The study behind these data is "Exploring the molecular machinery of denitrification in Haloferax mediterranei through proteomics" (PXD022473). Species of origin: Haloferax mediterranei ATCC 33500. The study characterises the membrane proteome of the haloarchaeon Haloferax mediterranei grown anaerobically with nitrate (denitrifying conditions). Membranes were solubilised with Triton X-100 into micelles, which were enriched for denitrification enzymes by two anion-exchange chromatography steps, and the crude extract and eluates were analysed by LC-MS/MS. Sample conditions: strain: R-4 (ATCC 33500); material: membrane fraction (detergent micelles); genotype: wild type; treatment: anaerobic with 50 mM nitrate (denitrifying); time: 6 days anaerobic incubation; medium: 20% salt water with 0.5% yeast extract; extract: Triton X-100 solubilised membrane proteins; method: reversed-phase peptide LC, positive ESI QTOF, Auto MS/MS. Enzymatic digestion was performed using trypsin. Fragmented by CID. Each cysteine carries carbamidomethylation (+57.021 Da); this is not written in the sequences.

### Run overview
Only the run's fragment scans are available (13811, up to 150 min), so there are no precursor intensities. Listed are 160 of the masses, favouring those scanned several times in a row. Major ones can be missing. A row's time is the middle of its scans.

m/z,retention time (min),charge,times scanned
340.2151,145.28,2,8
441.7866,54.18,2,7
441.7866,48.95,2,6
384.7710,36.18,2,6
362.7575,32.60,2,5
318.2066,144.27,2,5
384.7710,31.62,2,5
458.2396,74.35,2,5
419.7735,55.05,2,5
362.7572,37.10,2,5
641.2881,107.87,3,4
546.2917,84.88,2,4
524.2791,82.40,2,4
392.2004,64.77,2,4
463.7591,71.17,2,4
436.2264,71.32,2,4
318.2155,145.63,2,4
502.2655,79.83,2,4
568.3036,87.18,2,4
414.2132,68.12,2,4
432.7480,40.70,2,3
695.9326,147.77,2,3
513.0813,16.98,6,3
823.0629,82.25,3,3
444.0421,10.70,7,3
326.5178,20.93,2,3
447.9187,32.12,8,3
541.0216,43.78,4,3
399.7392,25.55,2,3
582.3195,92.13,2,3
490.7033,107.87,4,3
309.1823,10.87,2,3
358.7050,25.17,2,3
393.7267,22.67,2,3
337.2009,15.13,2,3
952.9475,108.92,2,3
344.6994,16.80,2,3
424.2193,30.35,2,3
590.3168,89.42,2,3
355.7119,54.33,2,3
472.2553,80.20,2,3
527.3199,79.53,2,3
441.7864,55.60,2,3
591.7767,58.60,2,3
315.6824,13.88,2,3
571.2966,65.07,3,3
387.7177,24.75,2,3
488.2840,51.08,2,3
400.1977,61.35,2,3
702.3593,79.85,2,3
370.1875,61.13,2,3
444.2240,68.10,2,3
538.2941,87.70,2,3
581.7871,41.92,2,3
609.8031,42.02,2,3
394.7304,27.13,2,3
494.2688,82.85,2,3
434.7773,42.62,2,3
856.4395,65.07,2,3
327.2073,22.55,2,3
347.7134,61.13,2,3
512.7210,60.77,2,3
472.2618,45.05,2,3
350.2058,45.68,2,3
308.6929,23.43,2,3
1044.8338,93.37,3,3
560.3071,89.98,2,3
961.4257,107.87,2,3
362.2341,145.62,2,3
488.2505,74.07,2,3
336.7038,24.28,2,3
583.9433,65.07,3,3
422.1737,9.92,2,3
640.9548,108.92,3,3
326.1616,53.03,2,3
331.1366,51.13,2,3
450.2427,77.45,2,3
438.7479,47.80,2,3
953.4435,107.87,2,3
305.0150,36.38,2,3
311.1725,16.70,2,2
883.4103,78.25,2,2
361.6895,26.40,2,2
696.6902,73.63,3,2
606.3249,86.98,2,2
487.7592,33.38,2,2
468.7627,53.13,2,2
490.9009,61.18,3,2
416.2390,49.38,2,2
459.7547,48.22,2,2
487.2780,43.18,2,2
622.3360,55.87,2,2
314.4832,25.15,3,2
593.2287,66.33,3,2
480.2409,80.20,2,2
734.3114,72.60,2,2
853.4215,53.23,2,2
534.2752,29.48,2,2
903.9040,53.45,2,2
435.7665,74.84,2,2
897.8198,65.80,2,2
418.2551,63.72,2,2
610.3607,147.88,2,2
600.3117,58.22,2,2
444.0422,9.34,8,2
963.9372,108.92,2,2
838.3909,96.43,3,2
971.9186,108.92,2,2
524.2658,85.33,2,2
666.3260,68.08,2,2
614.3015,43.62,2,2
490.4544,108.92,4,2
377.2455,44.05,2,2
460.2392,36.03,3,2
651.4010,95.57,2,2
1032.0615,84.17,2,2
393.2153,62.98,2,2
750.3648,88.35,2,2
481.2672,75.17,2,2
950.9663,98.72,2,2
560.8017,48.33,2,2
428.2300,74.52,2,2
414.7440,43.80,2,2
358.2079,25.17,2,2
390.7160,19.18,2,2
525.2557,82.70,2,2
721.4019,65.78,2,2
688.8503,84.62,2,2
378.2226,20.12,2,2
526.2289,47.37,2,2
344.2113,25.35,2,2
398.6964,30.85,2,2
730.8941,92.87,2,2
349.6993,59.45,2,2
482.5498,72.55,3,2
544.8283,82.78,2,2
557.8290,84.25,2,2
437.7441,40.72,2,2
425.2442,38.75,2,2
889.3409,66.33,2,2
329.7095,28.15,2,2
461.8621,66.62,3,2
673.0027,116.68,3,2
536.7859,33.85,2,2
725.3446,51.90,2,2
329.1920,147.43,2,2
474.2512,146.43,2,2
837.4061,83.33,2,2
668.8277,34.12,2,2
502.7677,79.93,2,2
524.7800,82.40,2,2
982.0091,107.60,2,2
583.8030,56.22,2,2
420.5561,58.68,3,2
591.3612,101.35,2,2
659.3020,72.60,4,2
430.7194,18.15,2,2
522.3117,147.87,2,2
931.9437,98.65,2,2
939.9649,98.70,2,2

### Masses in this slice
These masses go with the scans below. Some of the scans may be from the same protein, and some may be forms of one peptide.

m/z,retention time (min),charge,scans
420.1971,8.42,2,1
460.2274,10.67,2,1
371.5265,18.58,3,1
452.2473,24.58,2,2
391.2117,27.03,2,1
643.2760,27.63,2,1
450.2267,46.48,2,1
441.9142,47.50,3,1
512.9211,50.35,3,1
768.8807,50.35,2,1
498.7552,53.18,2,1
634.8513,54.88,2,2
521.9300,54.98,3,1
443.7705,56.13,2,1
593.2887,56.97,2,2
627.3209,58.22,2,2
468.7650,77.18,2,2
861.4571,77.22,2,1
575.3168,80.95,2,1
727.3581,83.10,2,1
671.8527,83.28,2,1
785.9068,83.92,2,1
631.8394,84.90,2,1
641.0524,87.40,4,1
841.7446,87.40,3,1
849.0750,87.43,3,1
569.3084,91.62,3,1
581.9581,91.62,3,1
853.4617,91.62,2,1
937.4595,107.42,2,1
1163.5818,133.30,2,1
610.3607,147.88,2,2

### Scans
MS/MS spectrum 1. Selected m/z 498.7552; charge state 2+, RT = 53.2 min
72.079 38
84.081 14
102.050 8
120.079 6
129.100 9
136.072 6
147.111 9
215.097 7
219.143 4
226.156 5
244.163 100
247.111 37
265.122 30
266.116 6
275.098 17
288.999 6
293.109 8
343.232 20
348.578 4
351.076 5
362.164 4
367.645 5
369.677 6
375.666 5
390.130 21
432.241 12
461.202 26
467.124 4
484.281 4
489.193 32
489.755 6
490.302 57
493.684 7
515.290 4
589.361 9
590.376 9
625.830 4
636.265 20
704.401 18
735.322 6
Sequence: EYDVFVPK
Confidence: 99%
From: Small ribosomal subunit protein uS17 (rpsQ, I3R7Q0)
Explained peaks: 72.079 is immonium V | 84.081 is immonium K-NH3 | 120.079 is immonium F | 129.100 is y1-H2O | 136.072 is immonium Y | 147.111 is y1 | 244.163 is y2 | 265.122 is a2 | 275.098 is b2-H2O | 293.109 is b2 | 343.232 is y3 | 390.130 is b3-H2O | 489.193 is b4-H2O | 489.755 is p-H2O++ | 490.302 is y4 | 589.361 is y5 | 636.265 is b5-H2O | 704.401 is y6 | 735.322 is b6-H2O

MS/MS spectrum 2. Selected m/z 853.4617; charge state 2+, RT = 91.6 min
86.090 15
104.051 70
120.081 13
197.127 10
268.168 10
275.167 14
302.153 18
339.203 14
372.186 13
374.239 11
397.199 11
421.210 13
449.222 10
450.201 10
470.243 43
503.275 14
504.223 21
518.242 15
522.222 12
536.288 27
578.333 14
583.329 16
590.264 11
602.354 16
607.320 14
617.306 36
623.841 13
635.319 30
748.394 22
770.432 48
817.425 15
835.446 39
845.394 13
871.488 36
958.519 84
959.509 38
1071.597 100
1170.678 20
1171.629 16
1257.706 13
Sequence: LGMFSVISTPAVEVAGK
Confidence: 99%
From: Lipoprotein (HFX_1766, I3R5G1)
Explained peaks: 104.051 is immonium M | 120.081 is immonium F | 268.168 is internal-PAV | 275.167 is y3 | 302.153 is b3 | 374.239 is y4 | 449.222 is b4 | 503.275 is y5 | 518.242 is b5-H2O | 602.354 is y6 | 617.306 is b6-H2O | 635.319 is b6 | 748.394 is b7 | 770.432 is y8 | 817.425 is b8-H2O | 835.446 is b8 | 871.488 is y9 | 958.519 is y10 | 1071.597 is y11 | 1170.678 is y12 | 1257.706 is y13

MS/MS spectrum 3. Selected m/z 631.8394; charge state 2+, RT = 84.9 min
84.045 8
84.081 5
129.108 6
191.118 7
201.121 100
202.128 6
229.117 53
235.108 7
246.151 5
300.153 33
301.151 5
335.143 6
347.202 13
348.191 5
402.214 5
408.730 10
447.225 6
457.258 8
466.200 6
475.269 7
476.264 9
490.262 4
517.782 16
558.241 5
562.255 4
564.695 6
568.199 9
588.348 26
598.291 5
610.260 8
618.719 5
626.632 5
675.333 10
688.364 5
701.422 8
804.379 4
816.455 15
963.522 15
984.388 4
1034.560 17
Sequence: DIAFDILQTAR
Confidence: 99%
From: Amino acid permease (cat2, I3R9Y6)
Explained peaks: 84.045 is immonium Q-NH3 | 201.121 is a2 | 229.117 is b2 | 246.151 is y2 | 300.153 is b3 | 301.151 is internal-QTA | 347.202 is y3 | 408.730 is y7++ | 447.225 is b4 | 457.258 is y4-H2O | 475.269 is y4 | 517.782 is y9++ | 562.255 is b5 | 588.348 is y5 | 675.333 is b6 | 701.422 is y6 | 816.455 is y7 | 963.522 is y8 | 1034.560 is y9

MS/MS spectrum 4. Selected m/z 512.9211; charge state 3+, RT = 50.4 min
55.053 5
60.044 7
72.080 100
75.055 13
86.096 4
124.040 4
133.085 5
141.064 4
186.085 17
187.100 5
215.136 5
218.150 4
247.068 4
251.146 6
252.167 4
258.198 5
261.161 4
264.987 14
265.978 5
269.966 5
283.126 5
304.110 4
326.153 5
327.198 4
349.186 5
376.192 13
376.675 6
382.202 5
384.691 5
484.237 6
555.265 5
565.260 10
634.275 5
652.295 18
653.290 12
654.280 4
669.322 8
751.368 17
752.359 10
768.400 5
Sequence: GQTLEGTVVSTDMAK
Confidence: 90%
From: Small ribosomal subunit protein uS17 (rpsQ, I3R7Q0)
Explained peaks: 60.044 is immonium S | 72.080 is immonium V | 86.096 is immonium L/I | 186.085 is b2 | 218.150 is y2 | 349.186 is y3 | 376.192 is y7++ | 382.202 is b4-H2O | 565.260 is y5 | 634.275 is y6-H2O | 652.295 is y6 | 669.322 is b7-H2O | 751.368 is y7 | 768.400 is b8-H2O

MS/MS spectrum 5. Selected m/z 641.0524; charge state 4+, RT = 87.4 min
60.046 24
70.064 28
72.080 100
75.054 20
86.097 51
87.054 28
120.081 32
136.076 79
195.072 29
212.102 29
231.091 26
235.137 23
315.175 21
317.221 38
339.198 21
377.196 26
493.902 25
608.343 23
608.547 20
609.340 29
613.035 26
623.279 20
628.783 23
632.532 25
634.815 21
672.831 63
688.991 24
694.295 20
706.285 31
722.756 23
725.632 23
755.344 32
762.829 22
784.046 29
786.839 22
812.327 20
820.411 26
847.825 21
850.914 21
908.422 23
Sequence: NPIGDYSNDQLVGLVDSQYQGLK with a potassium ion in place of a proton (+37.956 Da) (unlocalised)
Confidence: 30%
From: Lipoprotein (HFX_1766, I3R5G1), if the peptide is right
Explained peaks: 60.046 is immonium S | 70.064 is immonium P | 72.080 is immonium V | 86.097 is immonium L/I | 87.054 is a1 | 136.076 is immonium Y | 212.102 is b2 | 317.221 is y3 | 608.343 is y5 | 672.831 is y12++ | 850.914 is y15++

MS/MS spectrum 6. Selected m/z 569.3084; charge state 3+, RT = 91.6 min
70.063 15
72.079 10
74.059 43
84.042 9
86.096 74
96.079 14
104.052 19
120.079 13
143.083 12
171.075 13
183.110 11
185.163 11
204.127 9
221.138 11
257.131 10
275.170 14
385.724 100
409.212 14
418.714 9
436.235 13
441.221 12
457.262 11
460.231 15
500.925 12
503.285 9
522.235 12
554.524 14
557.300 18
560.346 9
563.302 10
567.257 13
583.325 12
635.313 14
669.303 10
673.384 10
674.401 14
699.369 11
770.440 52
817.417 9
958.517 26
Same neutral mass as scan 2, at another charge and at about the same time. Recurring here: that scan's b6, y3, y5, y8 and y10.
Sequence: LGMFSVISTPAVEVAGK
Confidence: 90%
From: Lipoprotein (HFX_1766, I3R5G1)
Explained peaks: 70.063 is immonium P | 72.079 is immonium V | 74.059 is y1++ | 86.096 is immonium L/I | 104.052 is immonium M | 120.079 is immonium F | 275.170 is y3 | 385.724 is y8++ | 503.285 is y5 | 563.302 is p-H2O+++ | 635.313 is b6 | 673.384 is y7 | 770.440 is y8 | 817.417 is b8-H2O | 958.517 is y10

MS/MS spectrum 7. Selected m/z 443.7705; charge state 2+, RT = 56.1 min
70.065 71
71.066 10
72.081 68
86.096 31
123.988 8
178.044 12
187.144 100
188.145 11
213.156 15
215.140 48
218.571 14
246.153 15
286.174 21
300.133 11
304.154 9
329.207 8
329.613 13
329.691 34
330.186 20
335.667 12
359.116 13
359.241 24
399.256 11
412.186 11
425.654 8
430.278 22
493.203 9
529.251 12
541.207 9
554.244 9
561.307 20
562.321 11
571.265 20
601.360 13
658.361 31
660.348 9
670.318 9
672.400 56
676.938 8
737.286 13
Sequence: TIALELAR
Confidence: 60%
Alternatives: TLALELAR (35%)
The I/L forms fit the peaks equally well.
From: 3-ketoacyl-ACP reductase (phaB2, I3R9Y8)
Explained peaks (top candidate): 86.096 is immonium L/I | 187.144 is a2 | 215.140 is b2 | 246.153 is y2 | 286.174 is b3 | 359.241 is y3 | 399.256 is b4 | 601.360 is y5 | 672.400 is y6

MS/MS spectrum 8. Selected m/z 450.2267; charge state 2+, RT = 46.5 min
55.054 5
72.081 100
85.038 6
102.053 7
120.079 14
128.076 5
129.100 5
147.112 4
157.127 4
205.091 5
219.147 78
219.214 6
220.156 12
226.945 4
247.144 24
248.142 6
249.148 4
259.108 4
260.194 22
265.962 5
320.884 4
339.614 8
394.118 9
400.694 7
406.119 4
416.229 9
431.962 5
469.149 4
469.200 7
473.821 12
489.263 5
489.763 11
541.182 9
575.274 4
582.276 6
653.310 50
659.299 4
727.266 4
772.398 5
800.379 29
Sequence: VFYDDLK
Confidence: 95%
From: 3-ketoacyl-ACP reductase (phaB2, I3R9Y8)
Explained peaks: 72.081 is immonium V | 120.079 is immonium F | 147.112 is y1 | 219.147 is a2 | 247.144 is b2 | 260.194 is y2 | 400.694 is y6++ | 653.310 is y5 | 800.379 is y6

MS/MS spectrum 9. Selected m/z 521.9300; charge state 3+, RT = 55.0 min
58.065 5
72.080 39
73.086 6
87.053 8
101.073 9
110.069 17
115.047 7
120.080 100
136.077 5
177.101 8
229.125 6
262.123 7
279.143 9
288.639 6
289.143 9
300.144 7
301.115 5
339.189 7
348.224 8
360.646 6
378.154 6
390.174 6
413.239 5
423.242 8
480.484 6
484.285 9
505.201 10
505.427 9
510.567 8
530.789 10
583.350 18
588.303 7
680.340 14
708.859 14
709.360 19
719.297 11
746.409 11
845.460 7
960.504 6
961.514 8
Sequence: FGGQDVDVYVHVTK
Confidence: 99%
From: Lipoprotein (HFX_1766, I3R5G1)
Explained peaks: 72.080 is immonium V | 110.069 is immonium H | 120.080 is immonium F | 136.077 is immonium Y | 177.101 is a2 | 262.123 is b3 | 301.115 is internal-GQD | 390.174 is b4 | 423.242 is y7++ | 484.285 is y4 | 505.201 is b5 | 583.350 is y5 | 680.340 is y12++ | 708.859 is y13++ | 709.360 is y13++ 13C | 719.297 is b7 | 746.409 is y6 | 960.504 is y8

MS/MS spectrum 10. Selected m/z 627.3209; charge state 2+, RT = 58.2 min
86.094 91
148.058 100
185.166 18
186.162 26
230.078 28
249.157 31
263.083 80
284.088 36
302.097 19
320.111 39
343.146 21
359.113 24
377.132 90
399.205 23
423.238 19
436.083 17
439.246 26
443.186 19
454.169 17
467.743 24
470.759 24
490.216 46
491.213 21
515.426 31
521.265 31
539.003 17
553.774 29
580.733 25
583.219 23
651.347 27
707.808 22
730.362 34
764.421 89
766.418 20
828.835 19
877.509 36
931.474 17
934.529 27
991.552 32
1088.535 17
Sequence: SHVVVEIIGGDE
Confidence: 99%
From: Small ribosomal subunit protein uS17 (rpsQ, I3R7Q0)
Explained peaks: 86.094 is immonium L/I | 148.058 is y1 | 230.078 is internal-GGD | 263.083 is y2 | 302.097 is y3-H2O | 320.111 is y3 | 359.113 is y4-H2O | 377.132 is y4 | 423.238 is b4 | 490.216 is y5 | 651.347 is b6 | 764.421 is b7 | 877.509 is b8 | 934.529 is b9 | 991.552 is b10

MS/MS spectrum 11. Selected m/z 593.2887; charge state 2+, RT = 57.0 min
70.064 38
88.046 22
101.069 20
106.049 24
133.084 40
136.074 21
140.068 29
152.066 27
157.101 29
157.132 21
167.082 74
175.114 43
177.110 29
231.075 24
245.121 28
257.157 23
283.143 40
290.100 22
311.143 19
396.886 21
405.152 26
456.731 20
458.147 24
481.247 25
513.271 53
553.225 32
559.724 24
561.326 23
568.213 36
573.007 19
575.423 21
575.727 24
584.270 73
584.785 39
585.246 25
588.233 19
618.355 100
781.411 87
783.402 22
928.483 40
Sequence: CPFYGSLSVR
Confidence: 99%
From: Small ribosomal subunit protein uS17 (rpsQ, I3R7Q0)
Explained peaks: 70.064 is immonium P | 136.074 is immonium Y | 175.114 is y1 | 257.157 is y2-NH3 | 405.152 is b3 | 513.271 is y9++ | 561.326 is y5 | 568.213 is b4 | 584.270 is p-H2O++ | 584.785 is p-NH3++ | 618.355 is y6 | 781.411 is y7 | 928.483 is y8

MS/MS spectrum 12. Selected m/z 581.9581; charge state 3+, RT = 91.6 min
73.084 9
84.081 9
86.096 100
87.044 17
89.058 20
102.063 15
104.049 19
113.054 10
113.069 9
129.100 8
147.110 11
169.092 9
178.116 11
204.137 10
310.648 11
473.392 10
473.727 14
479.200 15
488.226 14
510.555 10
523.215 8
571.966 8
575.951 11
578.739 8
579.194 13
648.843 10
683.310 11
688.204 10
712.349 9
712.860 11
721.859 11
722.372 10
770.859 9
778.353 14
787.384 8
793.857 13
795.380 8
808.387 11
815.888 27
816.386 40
Sequence: LGMFSVISTPAVEVAGK + a calcium ion in place of two protons (+37.947 Da) (site open)
Confidence: 40%
From: Lipoprotein (HFX_1766, I3R5G1), if the peptide is right
Explained peaks: 84.081 is immonium K-NH3 | 86.096 is immonium L/I | 204.137 is y2 | 523.215 is y5-H2O | 575.951 is p-H2O+++ | 712.860 is y14-H2O++ | 721.859 is y14++ | 787.384 is y15++ | 808.387 is y8 | 815.888 is y16++ | 816.386 is y16++ 13C

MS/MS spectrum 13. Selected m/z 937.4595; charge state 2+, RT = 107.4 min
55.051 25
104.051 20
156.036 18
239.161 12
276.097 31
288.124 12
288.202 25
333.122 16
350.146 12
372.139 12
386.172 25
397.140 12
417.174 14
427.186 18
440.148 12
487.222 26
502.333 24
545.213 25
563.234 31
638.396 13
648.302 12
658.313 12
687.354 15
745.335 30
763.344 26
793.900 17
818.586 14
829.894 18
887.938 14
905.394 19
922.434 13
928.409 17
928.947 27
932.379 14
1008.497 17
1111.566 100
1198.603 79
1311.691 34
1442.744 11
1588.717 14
Sequence: VGMGSMLSPFDSYLTLR
Confidence: 99%
From: Cystathionine gamma-synthase (metB2, I3R8P3)
Explained peaks: 104.051 is immonium M | 288.202 is y2 | 333.122 is internal-GMGS | 502.333 is y4 | 545.213 is b6-H2O | 563.234 is b6 | 658.313 is b7-H2O | 745.335 is b8-H2O | 763.344 is b8 | 793.900 is y14++ | 887.938 is y16++ | 928.947 is p-NH3++ | 1111.566 is y9 | 1198.603 is y10 | 1311.691 is y11 | 1442.744 is y12

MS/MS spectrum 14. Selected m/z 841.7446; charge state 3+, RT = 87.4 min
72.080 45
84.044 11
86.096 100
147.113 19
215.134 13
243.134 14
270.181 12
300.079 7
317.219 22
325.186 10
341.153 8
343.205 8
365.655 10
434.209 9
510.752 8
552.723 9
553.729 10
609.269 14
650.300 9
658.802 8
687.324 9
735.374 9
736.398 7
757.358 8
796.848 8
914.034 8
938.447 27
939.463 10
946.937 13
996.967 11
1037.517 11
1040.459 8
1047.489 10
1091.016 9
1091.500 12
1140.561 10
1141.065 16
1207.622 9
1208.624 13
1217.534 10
Sequence: NPIGDYSNDQLVGLVDSQYQGLK
Confidence: 90%
From: Lipoprotein (HFX_1766, I3R5G1)
Explained peaks: 72.080 is immonium V | 84.044 is immonium Q-NH3 | 86.096 is immonium L/I | 147.113 is y1 | 270.181 is internal-LVG | 317.219 is y3 | 325.186 is b3 | 510.752 is y9-NH3++ | 736.398 is y6 | 938.447 is y8 | 1037.517 is y9 | 1091.016 is y20-H2O++ | 1091.500 is y20-NH3++ | 1207.622 is y11 | 1208.624 is y11 13C | 1217.534 is b11

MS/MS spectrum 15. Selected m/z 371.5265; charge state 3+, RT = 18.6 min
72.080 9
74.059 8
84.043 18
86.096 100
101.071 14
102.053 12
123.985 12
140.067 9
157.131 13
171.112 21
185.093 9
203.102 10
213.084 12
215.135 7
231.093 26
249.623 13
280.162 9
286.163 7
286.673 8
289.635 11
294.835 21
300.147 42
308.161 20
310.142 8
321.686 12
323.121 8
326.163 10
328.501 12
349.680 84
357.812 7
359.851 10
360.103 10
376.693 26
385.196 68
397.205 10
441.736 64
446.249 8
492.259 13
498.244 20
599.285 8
Sequence: ETLAVTHGER
Confidence: 99%
From: Cystathionine gamma-synthase (metB2, I3R8P3)
Explained peaks: 72.080 is immonium V | 74.059 is immonium T | 84.043 is immonium E-H2O | 86.096 is immonium L/I | 102.053 is a1 | 171.112 is internal-AV | 203.102 is a2 | 213.084 is b2-H2O | 231.093 is b2 | 249.623 is y4++ | 300.147 is y5++ | 326.163 is b3-H2O | 349.680 is y6++ | 376.693 is b7++ | 385.196 is y7++ | 397.205 is b4-H2O | 441.736 is y8++ | 492.259 is y9++ | 498.244 is y4 | 599.285 is y5

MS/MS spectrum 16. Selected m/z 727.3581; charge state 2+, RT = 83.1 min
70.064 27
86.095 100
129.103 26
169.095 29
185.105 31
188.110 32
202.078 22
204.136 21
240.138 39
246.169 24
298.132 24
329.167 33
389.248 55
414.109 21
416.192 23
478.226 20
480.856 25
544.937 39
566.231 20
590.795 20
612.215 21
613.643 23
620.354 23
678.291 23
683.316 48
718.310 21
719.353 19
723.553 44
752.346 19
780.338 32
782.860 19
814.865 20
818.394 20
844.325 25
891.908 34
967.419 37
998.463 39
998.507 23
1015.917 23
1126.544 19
Sequence: none found

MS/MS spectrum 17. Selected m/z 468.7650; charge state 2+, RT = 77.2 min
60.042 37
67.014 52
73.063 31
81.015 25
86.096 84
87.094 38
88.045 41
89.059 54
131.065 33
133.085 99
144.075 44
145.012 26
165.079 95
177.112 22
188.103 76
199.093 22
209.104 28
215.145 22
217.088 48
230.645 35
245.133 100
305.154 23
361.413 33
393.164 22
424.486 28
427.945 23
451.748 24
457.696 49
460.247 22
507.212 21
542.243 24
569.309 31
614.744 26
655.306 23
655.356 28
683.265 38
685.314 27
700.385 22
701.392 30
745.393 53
Sequence: unknown

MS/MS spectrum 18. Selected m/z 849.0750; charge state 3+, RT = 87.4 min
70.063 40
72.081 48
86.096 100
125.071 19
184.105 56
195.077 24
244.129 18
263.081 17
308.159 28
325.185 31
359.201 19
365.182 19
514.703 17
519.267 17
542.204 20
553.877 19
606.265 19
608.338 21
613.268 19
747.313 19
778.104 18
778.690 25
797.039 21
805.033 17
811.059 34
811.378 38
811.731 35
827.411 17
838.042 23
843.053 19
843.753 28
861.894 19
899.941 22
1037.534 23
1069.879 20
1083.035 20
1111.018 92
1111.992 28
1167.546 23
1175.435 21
Sequence: unassigned

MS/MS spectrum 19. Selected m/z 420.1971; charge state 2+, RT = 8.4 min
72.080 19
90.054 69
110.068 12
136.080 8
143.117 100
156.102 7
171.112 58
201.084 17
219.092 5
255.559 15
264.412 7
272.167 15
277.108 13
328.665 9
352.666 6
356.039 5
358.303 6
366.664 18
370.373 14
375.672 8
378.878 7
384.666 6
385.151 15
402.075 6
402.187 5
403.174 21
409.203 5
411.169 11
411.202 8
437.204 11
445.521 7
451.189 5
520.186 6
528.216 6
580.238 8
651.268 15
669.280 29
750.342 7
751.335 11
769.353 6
Sequence: no confident match

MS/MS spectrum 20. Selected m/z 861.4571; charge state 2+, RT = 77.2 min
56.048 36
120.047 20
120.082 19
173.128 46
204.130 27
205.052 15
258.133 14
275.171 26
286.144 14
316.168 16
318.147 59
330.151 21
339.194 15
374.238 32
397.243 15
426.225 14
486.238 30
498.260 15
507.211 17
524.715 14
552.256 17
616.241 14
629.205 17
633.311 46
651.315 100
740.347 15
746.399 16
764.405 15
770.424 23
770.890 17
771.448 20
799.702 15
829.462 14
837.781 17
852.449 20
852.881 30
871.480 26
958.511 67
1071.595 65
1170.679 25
Relative to scan 2, this peptide measures about 15.99 Da heavier. The peaks in common include scan 2's y3, y4, y9, y10, y11 and y12. Moved by the same mass: that scan's b3 to 318.147, b6 to 651.315.
Sequence: LGM[Oxidation]FSVISTPAVEVAGK
Confidence: 90%
From: Lipoprotein (HFX_1766, I3R5G1)
Explained peaks: 120.082 is immonium F | 275.171 is y3 | 318.147 is b3 | 374.238 is y4 | 552.256 is b5 | 633.311 is b6-H2O | 651.315 is b6 | 746.399 is b7-H2O | 764.405 is b7 | 829.462 is p-CH4SO++ | 852.449 is p-H2O++ | 871.480 is y9 | 958.511 is y10 | 1071.595 is y11 | 1170.679 is y12

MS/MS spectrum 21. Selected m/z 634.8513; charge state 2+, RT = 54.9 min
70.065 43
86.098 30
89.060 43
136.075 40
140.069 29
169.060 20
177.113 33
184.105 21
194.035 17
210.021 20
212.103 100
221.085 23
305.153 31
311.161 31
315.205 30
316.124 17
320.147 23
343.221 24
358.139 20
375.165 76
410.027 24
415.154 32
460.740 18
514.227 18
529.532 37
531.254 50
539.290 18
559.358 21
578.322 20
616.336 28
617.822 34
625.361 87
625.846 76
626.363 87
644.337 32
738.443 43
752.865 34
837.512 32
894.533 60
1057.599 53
Sequence: NPYGVIPVNPAK
Confidence: 99%
From: Molybdate transport protein (HFX_1982, I3R615)
Explained peaks: 70.065 is immonium P | 86.098 is immonium L/I | 136.075 is immonium Y | 184.105 is a2 | 212.103 is b2 | 315.205 is y3 | 358.139 is b3-NH3 | 375.165 is b3 | 415.154 is b4-NH3 | 514.227 is b5-NH3 | 531.254 is b5 | 625.361 is y6 | 625.846 is p-H2O++ | 644.337 is b6 | 738.443 is y7 | 837.512 is y8 | 894.533 is y9 | 1057.599 is y10

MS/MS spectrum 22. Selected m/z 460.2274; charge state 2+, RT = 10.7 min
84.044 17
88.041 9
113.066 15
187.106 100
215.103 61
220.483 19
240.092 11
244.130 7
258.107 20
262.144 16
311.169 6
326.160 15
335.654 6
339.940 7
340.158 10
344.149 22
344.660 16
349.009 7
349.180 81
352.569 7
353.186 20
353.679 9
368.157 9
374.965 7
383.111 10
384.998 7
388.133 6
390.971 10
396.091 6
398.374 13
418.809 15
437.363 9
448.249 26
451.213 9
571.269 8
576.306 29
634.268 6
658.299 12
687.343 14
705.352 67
Sequence: DVEQVSSR
Confidence: 99%
From: Lipoprotein (HFX_1766, I3R5G1)
Explained peaks: 84.044 is immonium E-H2O | 88.041 is a1 | 187.106 is a2 | 215.103 is b2 | 258.107 is internal-EQ | 344.149 is b3 | 349.180 is y3 | 353.186 is y6++ | 448.249 is y4 | 571.269 is b5 | 576.306 is y5 | 658.299 is b6 | 687.343 is y6-H2O | 705.352 is y6

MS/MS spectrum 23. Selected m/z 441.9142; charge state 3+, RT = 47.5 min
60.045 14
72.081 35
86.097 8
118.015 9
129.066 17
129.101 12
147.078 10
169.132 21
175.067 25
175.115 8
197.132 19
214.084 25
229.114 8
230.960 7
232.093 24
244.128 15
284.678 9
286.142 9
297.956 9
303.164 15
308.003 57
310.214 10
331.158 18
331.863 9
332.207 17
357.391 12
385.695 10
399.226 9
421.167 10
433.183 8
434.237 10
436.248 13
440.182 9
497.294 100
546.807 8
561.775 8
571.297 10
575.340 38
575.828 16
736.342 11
Sequence: SSGVPVLIHASTR
Confidence: 90%
From: Amino acid permease (cat2, I3R9Y6)
Explained peaks: 60.045 is a1 | 72.081 is immonium V | 86.097 is immonium L/I | 147.078 is a2 | 214.084 is b3-H2O | 232.093 is b3 | 244.128 is internal-SGV | 303.164 is a4 | 310.214 is internal-PVL | 331.158 is b4 | 434.237 is y4 | 436.248 is p-NH3+++ | 497.294 is y9++ | 571.297 is y5 | 575.340 is y11++

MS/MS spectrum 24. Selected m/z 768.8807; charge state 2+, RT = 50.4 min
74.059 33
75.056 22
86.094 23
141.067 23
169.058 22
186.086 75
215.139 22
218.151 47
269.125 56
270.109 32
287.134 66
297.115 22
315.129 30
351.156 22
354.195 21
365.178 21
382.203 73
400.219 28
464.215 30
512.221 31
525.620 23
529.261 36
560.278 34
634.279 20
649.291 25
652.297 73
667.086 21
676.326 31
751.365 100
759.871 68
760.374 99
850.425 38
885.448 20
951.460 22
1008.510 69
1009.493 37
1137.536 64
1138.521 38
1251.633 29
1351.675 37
Same neutral mass as scan 4, at another charge and at about the same time. The peaks in common include that scan's b2, y2, y6 and y7.
Sequence: GQTLEGTVVSTDMAK
Confidence: 99%
From: Small ribosomal subunit protein uS17 (rpsQ, I3R7Q0)
Explained peaks: 74.059 is immonium T | 86.094 is immonium L/I | 169.058 is b2-NH3 | 186.086 is b2 | 215.139 is internal-TL | 218.151 is y2 | 269.125 is b3-H2O | 270.109 is b3-NH3 | 287.134 is b3 | 382.203 is b4-H2O | 400.219 is b4 | 464.215 is y4 | 529.261 is b5 | 560.278 is y11-H2O++ | 634.279 is y6-H2O | 652.297 is y6 | 751.365 is y7 | 759.871 is p-H2O++ | 760.374 is p-NH3++ | 850.425 is y8 | 1008.510 is y10 | 1137.536 is y11 | 1351.675 is y13

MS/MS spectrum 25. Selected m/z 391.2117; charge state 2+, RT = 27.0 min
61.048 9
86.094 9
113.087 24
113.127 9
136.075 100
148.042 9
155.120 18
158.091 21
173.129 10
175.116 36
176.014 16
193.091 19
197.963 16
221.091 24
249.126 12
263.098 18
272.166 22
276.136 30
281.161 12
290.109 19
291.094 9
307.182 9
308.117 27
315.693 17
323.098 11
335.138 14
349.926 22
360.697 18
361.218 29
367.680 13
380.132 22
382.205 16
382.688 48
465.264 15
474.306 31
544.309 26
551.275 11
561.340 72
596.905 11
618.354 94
Sequence: YGSLSVR
Confidence: 99%
From: Small ribosomal subunit protein uS17 (rpsQ, I3R7Q0)
Explained peaks: 86.094 is immonium L/I | 136.075 is immonium Y | 158.091 is y1-NH3 | 175.116 is y1 | 221.091 is b2 | 272.166 is y5-H2O++ | 290.109 is b3-H2O | 308.117 is b3 | 361.218 is y3 | 382.205 is p-H2O++ | 474.306 is y4 | 544.309 is y5-NH3 | 561.340 is y5 | 618.354 is y6

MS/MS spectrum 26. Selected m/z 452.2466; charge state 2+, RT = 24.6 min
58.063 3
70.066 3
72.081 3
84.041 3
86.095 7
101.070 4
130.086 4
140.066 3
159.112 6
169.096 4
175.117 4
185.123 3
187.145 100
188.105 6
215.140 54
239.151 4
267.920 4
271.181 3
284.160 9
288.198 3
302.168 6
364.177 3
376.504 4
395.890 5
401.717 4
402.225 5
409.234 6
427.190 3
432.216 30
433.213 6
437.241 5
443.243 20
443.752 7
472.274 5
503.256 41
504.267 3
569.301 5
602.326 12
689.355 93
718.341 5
Sequence: TLSVAGAER
Confidence: 99%
From: Lipoprotein (HFX_1766, I3R5G1)
Explained peaks: 72.081 is immonium V | 86.095 is immonium L/I | 175.117 is y1 | 187.145 is a2 | 215.140 is b2 | 284.160 is b3-H2O | 302.168 is b3 | 401.717 is y8++ | 432.216 is y4 | 443.243 is p-H2O++ | 472.274 is b5 | 503.256 is y5 | 602.326 is y6 | 689.355 is y7

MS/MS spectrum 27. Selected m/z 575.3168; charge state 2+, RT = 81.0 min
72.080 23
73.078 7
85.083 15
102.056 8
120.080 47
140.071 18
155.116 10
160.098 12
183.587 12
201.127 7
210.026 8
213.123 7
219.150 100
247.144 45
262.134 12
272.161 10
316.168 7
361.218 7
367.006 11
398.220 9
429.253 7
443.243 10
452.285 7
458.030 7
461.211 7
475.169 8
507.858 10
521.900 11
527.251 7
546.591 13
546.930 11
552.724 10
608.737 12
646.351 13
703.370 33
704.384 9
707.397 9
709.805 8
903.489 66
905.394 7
Sequence: FVSLGWVVDK
Confidence: 90%
From: Polyketide cyclase (HFX_1059, I3R3G5)
Explained peaks: 72.080 is immonium V | 120.080 is immonium F | 219.150 is a2 | 247.144 is b2 | 316.168 is b3-H2O | 429.253 is b4-H2O | 443.243 is y4-NH3 | 646.351 is y5 | 703.370 is y6 | 903.489 is y8

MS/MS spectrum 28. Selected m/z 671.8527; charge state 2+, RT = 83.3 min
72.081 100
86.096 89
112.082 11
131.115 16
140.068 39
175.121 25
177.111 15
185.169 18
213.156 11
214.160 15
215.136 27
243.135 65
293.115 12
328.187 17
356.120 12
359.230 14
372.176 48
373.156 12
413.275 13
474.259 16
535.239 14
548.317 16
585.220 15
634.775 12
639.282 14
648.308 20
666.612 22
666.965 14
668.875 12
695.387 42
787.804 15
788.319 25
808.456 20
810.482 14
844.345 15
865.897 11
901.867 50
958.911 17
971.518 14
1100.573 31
Sequence: IEEYIFPIYR
Confidence: 99%
From: Amino acid permease (cat2, I3R9Y6)
Explained peaks: 86.096 is immonium L/I | 175.121 is y1 | 215.136 is a2 | 243.135 is b2 | 372.176 is b3 | 535.239 is b4 | 548.317 is y4 | 695.387 is y5 | 1100.573 is y8

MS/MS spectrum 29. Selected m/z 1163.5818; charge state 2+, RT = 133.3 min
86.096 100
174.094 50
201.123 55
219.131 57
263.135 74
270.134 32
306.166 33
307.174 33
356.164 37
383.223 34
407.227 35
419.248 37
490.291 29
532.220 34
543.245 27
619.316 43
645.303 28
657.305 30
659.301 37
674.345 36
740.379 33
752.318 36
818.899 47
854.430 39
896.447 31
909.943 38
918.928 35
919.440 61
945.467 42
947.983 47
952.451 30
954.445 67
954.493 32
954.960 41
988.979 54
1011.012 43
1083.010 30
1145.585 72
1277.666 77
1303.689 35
Sequence: LSVGVEHVDDLISDLDEALSTV
Confidence: 90%
From: Cystathionine gamma-synthase (metB2, I3R8P3)
Explained peaks: 86.096 is immonium L/I | 201.123 is b2 | 219.131 is y2 | 306.166 is y3 | 419.248 is y4 | 490.291 is y5 | 740.379 is b14++ | 854.430 is b16++ | 909.943 is b17-H2O++ | 945.467 is b18-H2O++ | 1011.012 is b19++ | 1277.666 is b12

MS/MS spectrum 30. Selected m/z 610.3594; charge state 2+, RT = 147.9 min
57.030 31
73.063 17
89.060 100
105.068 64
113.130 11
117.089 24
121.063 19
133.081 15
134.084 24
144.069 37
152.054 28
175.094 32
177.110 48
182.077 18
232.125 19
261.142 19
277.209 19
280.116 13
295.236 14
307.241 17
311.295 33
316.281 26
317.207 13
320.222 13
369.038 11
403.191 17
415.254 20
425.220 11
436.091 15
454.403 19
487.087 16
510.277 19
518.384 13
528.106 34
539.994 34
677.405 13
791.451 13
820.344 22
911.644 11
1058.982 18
Sequence: unassigned

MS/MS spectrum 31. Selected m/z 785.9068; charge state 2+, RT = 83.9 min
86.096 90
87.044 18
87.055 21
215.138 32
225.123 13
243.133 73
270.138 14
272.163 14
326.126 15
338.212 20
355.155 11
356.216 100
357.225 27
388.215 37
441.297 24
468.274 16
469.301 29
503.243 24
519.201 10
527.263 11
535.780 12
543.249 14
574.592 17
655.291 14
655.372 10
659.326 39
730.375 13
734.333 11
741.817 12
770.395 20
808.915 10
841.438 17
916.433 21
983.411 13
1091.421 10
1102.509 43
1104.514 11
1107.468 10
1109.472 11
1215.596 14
Sequence: ELLIWDAAGVDPSGK
Confidence: 99%
From: Molybdate transport protein (HFX_1982, I3R615)
Explained peaks: 86.096 is immonium L/I | 215.138 is a2 | 225.123 is b2-H2O | 243.133 is b2 | 338.212 is b3-H2O | 356.216 is b3 | 388.215 is y4 | 469.301 is b4 | 503.243 is y5 | 543.249 is y11-NH3++ | 655.372 is b5 | 659.326 is y7 | 730.375 is y8 | 770.395 is b6 | 841.438 is b7 | 916.433 is y10 | 1102.509 is y11 | 1215.596 is y12

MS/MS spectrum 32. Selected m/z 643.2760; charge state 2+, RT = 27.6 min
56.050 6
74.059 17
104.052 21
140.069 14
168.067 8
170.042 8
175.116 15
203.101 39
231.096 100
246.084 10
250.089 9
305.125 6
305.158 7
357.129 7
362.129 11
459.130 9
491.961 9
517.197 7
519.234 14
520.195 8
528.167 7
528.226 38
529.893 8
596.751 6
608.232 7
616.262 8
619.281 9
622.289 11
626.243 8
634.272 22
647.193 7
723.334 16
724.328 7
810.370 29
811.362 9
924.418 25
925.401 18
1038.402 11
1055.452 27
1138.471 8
Sequence: TEMNSTNDAFR
Confidence: 99%
From: Gas vesicle protein C (gvpC, Q02228)
Explained peaks: 74.059 is a1 | 104.052 is immonium M | 175.116 is y1 | 203.101 is a2 | 231.096 is b2 | 305.158 is y2-NH3 | 362.129 is b3 | 519.234 is y9-H2O++ | 528.226 is y9++ | 622.289 is y5 | 634.272 is p-H2O++ | 723.334 is y6 | 810.370 is y7 | 924.418 is y8 | 1038.402 is y9-NH3 | 1055.452 is y9

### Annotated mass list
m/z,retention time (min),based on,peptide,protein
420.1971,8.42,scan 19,unassigned,-
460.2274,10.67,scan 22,DVEQVSSR,Lipoprotein (I3R5G1)
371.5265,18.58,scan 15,ETLAVTHGER,metB2
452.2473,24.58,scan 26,TLSVAGAER,Lipoprotein (I3R5G1)
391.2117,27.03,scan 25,YGSLSVR,rpsQ
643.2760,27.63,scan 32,TEMNSTNDAFR,gvpC
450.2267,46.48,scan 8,VFYDDLK,phaB2
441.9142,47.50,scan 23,SSGVPVLIHASTR,cat2
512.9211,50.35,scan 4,GQTLEGTVVSTDMAK,rpsQ
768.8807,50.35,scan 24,GQTLEGTVVSTDMAK,rpsQ
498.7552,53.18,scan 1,EYDVFVPK,rpsQ
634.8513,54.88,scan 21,NPYGVIPVNPAK,Molybdate transport protein (I3R615)
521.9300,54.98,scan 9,FGGQDVDVYVHVTK,Lipoprotein (I3R5G1)
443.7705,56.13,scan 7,TIALELAR (I or L uncertain),phaB2
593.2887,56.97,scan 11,CPFYGSLSVR,rpsQ
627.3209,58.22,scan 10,SHVVVEIIGGDE,rpsQ
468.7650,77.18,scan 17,unassigned,-
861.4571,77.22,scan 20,LGM[Oxidation]FSVISTPAVEVAGK,Lipoprotein (I3R5G1)
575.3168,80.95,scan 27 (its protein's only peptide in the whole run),FVSLGWVVDK,Polyketide cyclase (I3R3G5) (rests on one peptide)
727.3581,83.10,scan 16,unassigned,-
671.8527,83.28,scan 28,IEEYIFPIYR,cat2
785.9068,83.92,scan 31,ELLIWDAAGVDPSGK,Molybdate transport protein (I3R615)
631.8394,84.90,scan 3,DIAFDILQTAR,cat2
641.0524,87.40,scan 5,NPIGDYSNDQLVGLVDSQYQGLK with a potassium ion in place of a proton (+37.956 Da); the site is not settled (only a guess),"Lipoprotein (I3R5G1), if the peptide is right"
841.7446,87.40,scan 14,NPIGDYSNDQLVGLVDSQYQGLK,Lipoprotein (I3R5G1)
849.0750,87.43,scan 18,unassigned,-
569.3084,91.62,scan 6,LGMFSVISTPAVEVAGK,Lipoprotein (I3R5G1)
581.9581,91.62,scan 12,LGMFSVISTPAVEVAGK with a calcium ion in place of two protons (+37.947 Da) (unlocalised) (only a guess),"Lipoprotein (I3R5G1), if the peptide is right"
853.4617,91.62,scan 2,LGMFSVISTPAVEVAGK,Lipoprotein (I3R5G1)
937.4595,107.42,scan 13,VGMGSMLSPFDSYLTLR,metB2
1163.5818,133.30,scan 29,LSVGVEHVDDLISDLDEALSTV,metB2
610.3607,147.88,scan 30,unassigned,-

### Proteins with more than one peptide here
- Scans 1, 4, 10, 11, 24 and 25: 5 peptides of Small ribosomal subunit protein uS17 (rpsQ, I3R7Q0). These scans cover residues 24-48, 55-62 and 103-114 of its 114 residues.
- Scans 2, 6, 9, 14, 20, 22 and 26: 5 peptides of Lipoprotein (HFX_1766, I3R5G1). These scans cover residues 63-71, 96-112, 115-145 and 165-178 of its 216 residues. Scans 5 and 12 may belong here too.
- Scans 3, 23 and 28: 3 peptides of Amino acid permease (cat2, I3R9Y6). These scans cover residues 567-577, 731-743 and 749-758 of its 781 residues.
- Scans 7 and 8: 2 peptides of 3-ketoacyl-ACP reductase (phaB2, I3R9Y8). These scans cover residues 125-131 and 169-176 of its 248 residues.
- Scans 13, 15 and 29: 3 peptides of Cystathionine gamma-synthase (metB2, I3R8P3). These scans cover residues 9-18, 245-261 and 380-401 of its 401 residues.
- Scans 21 and 31: 2 peptides of Molybdate transport protein (HFX_1982, I3R615). These scans cover residues 181-195 and 251-262 of its 351 residues.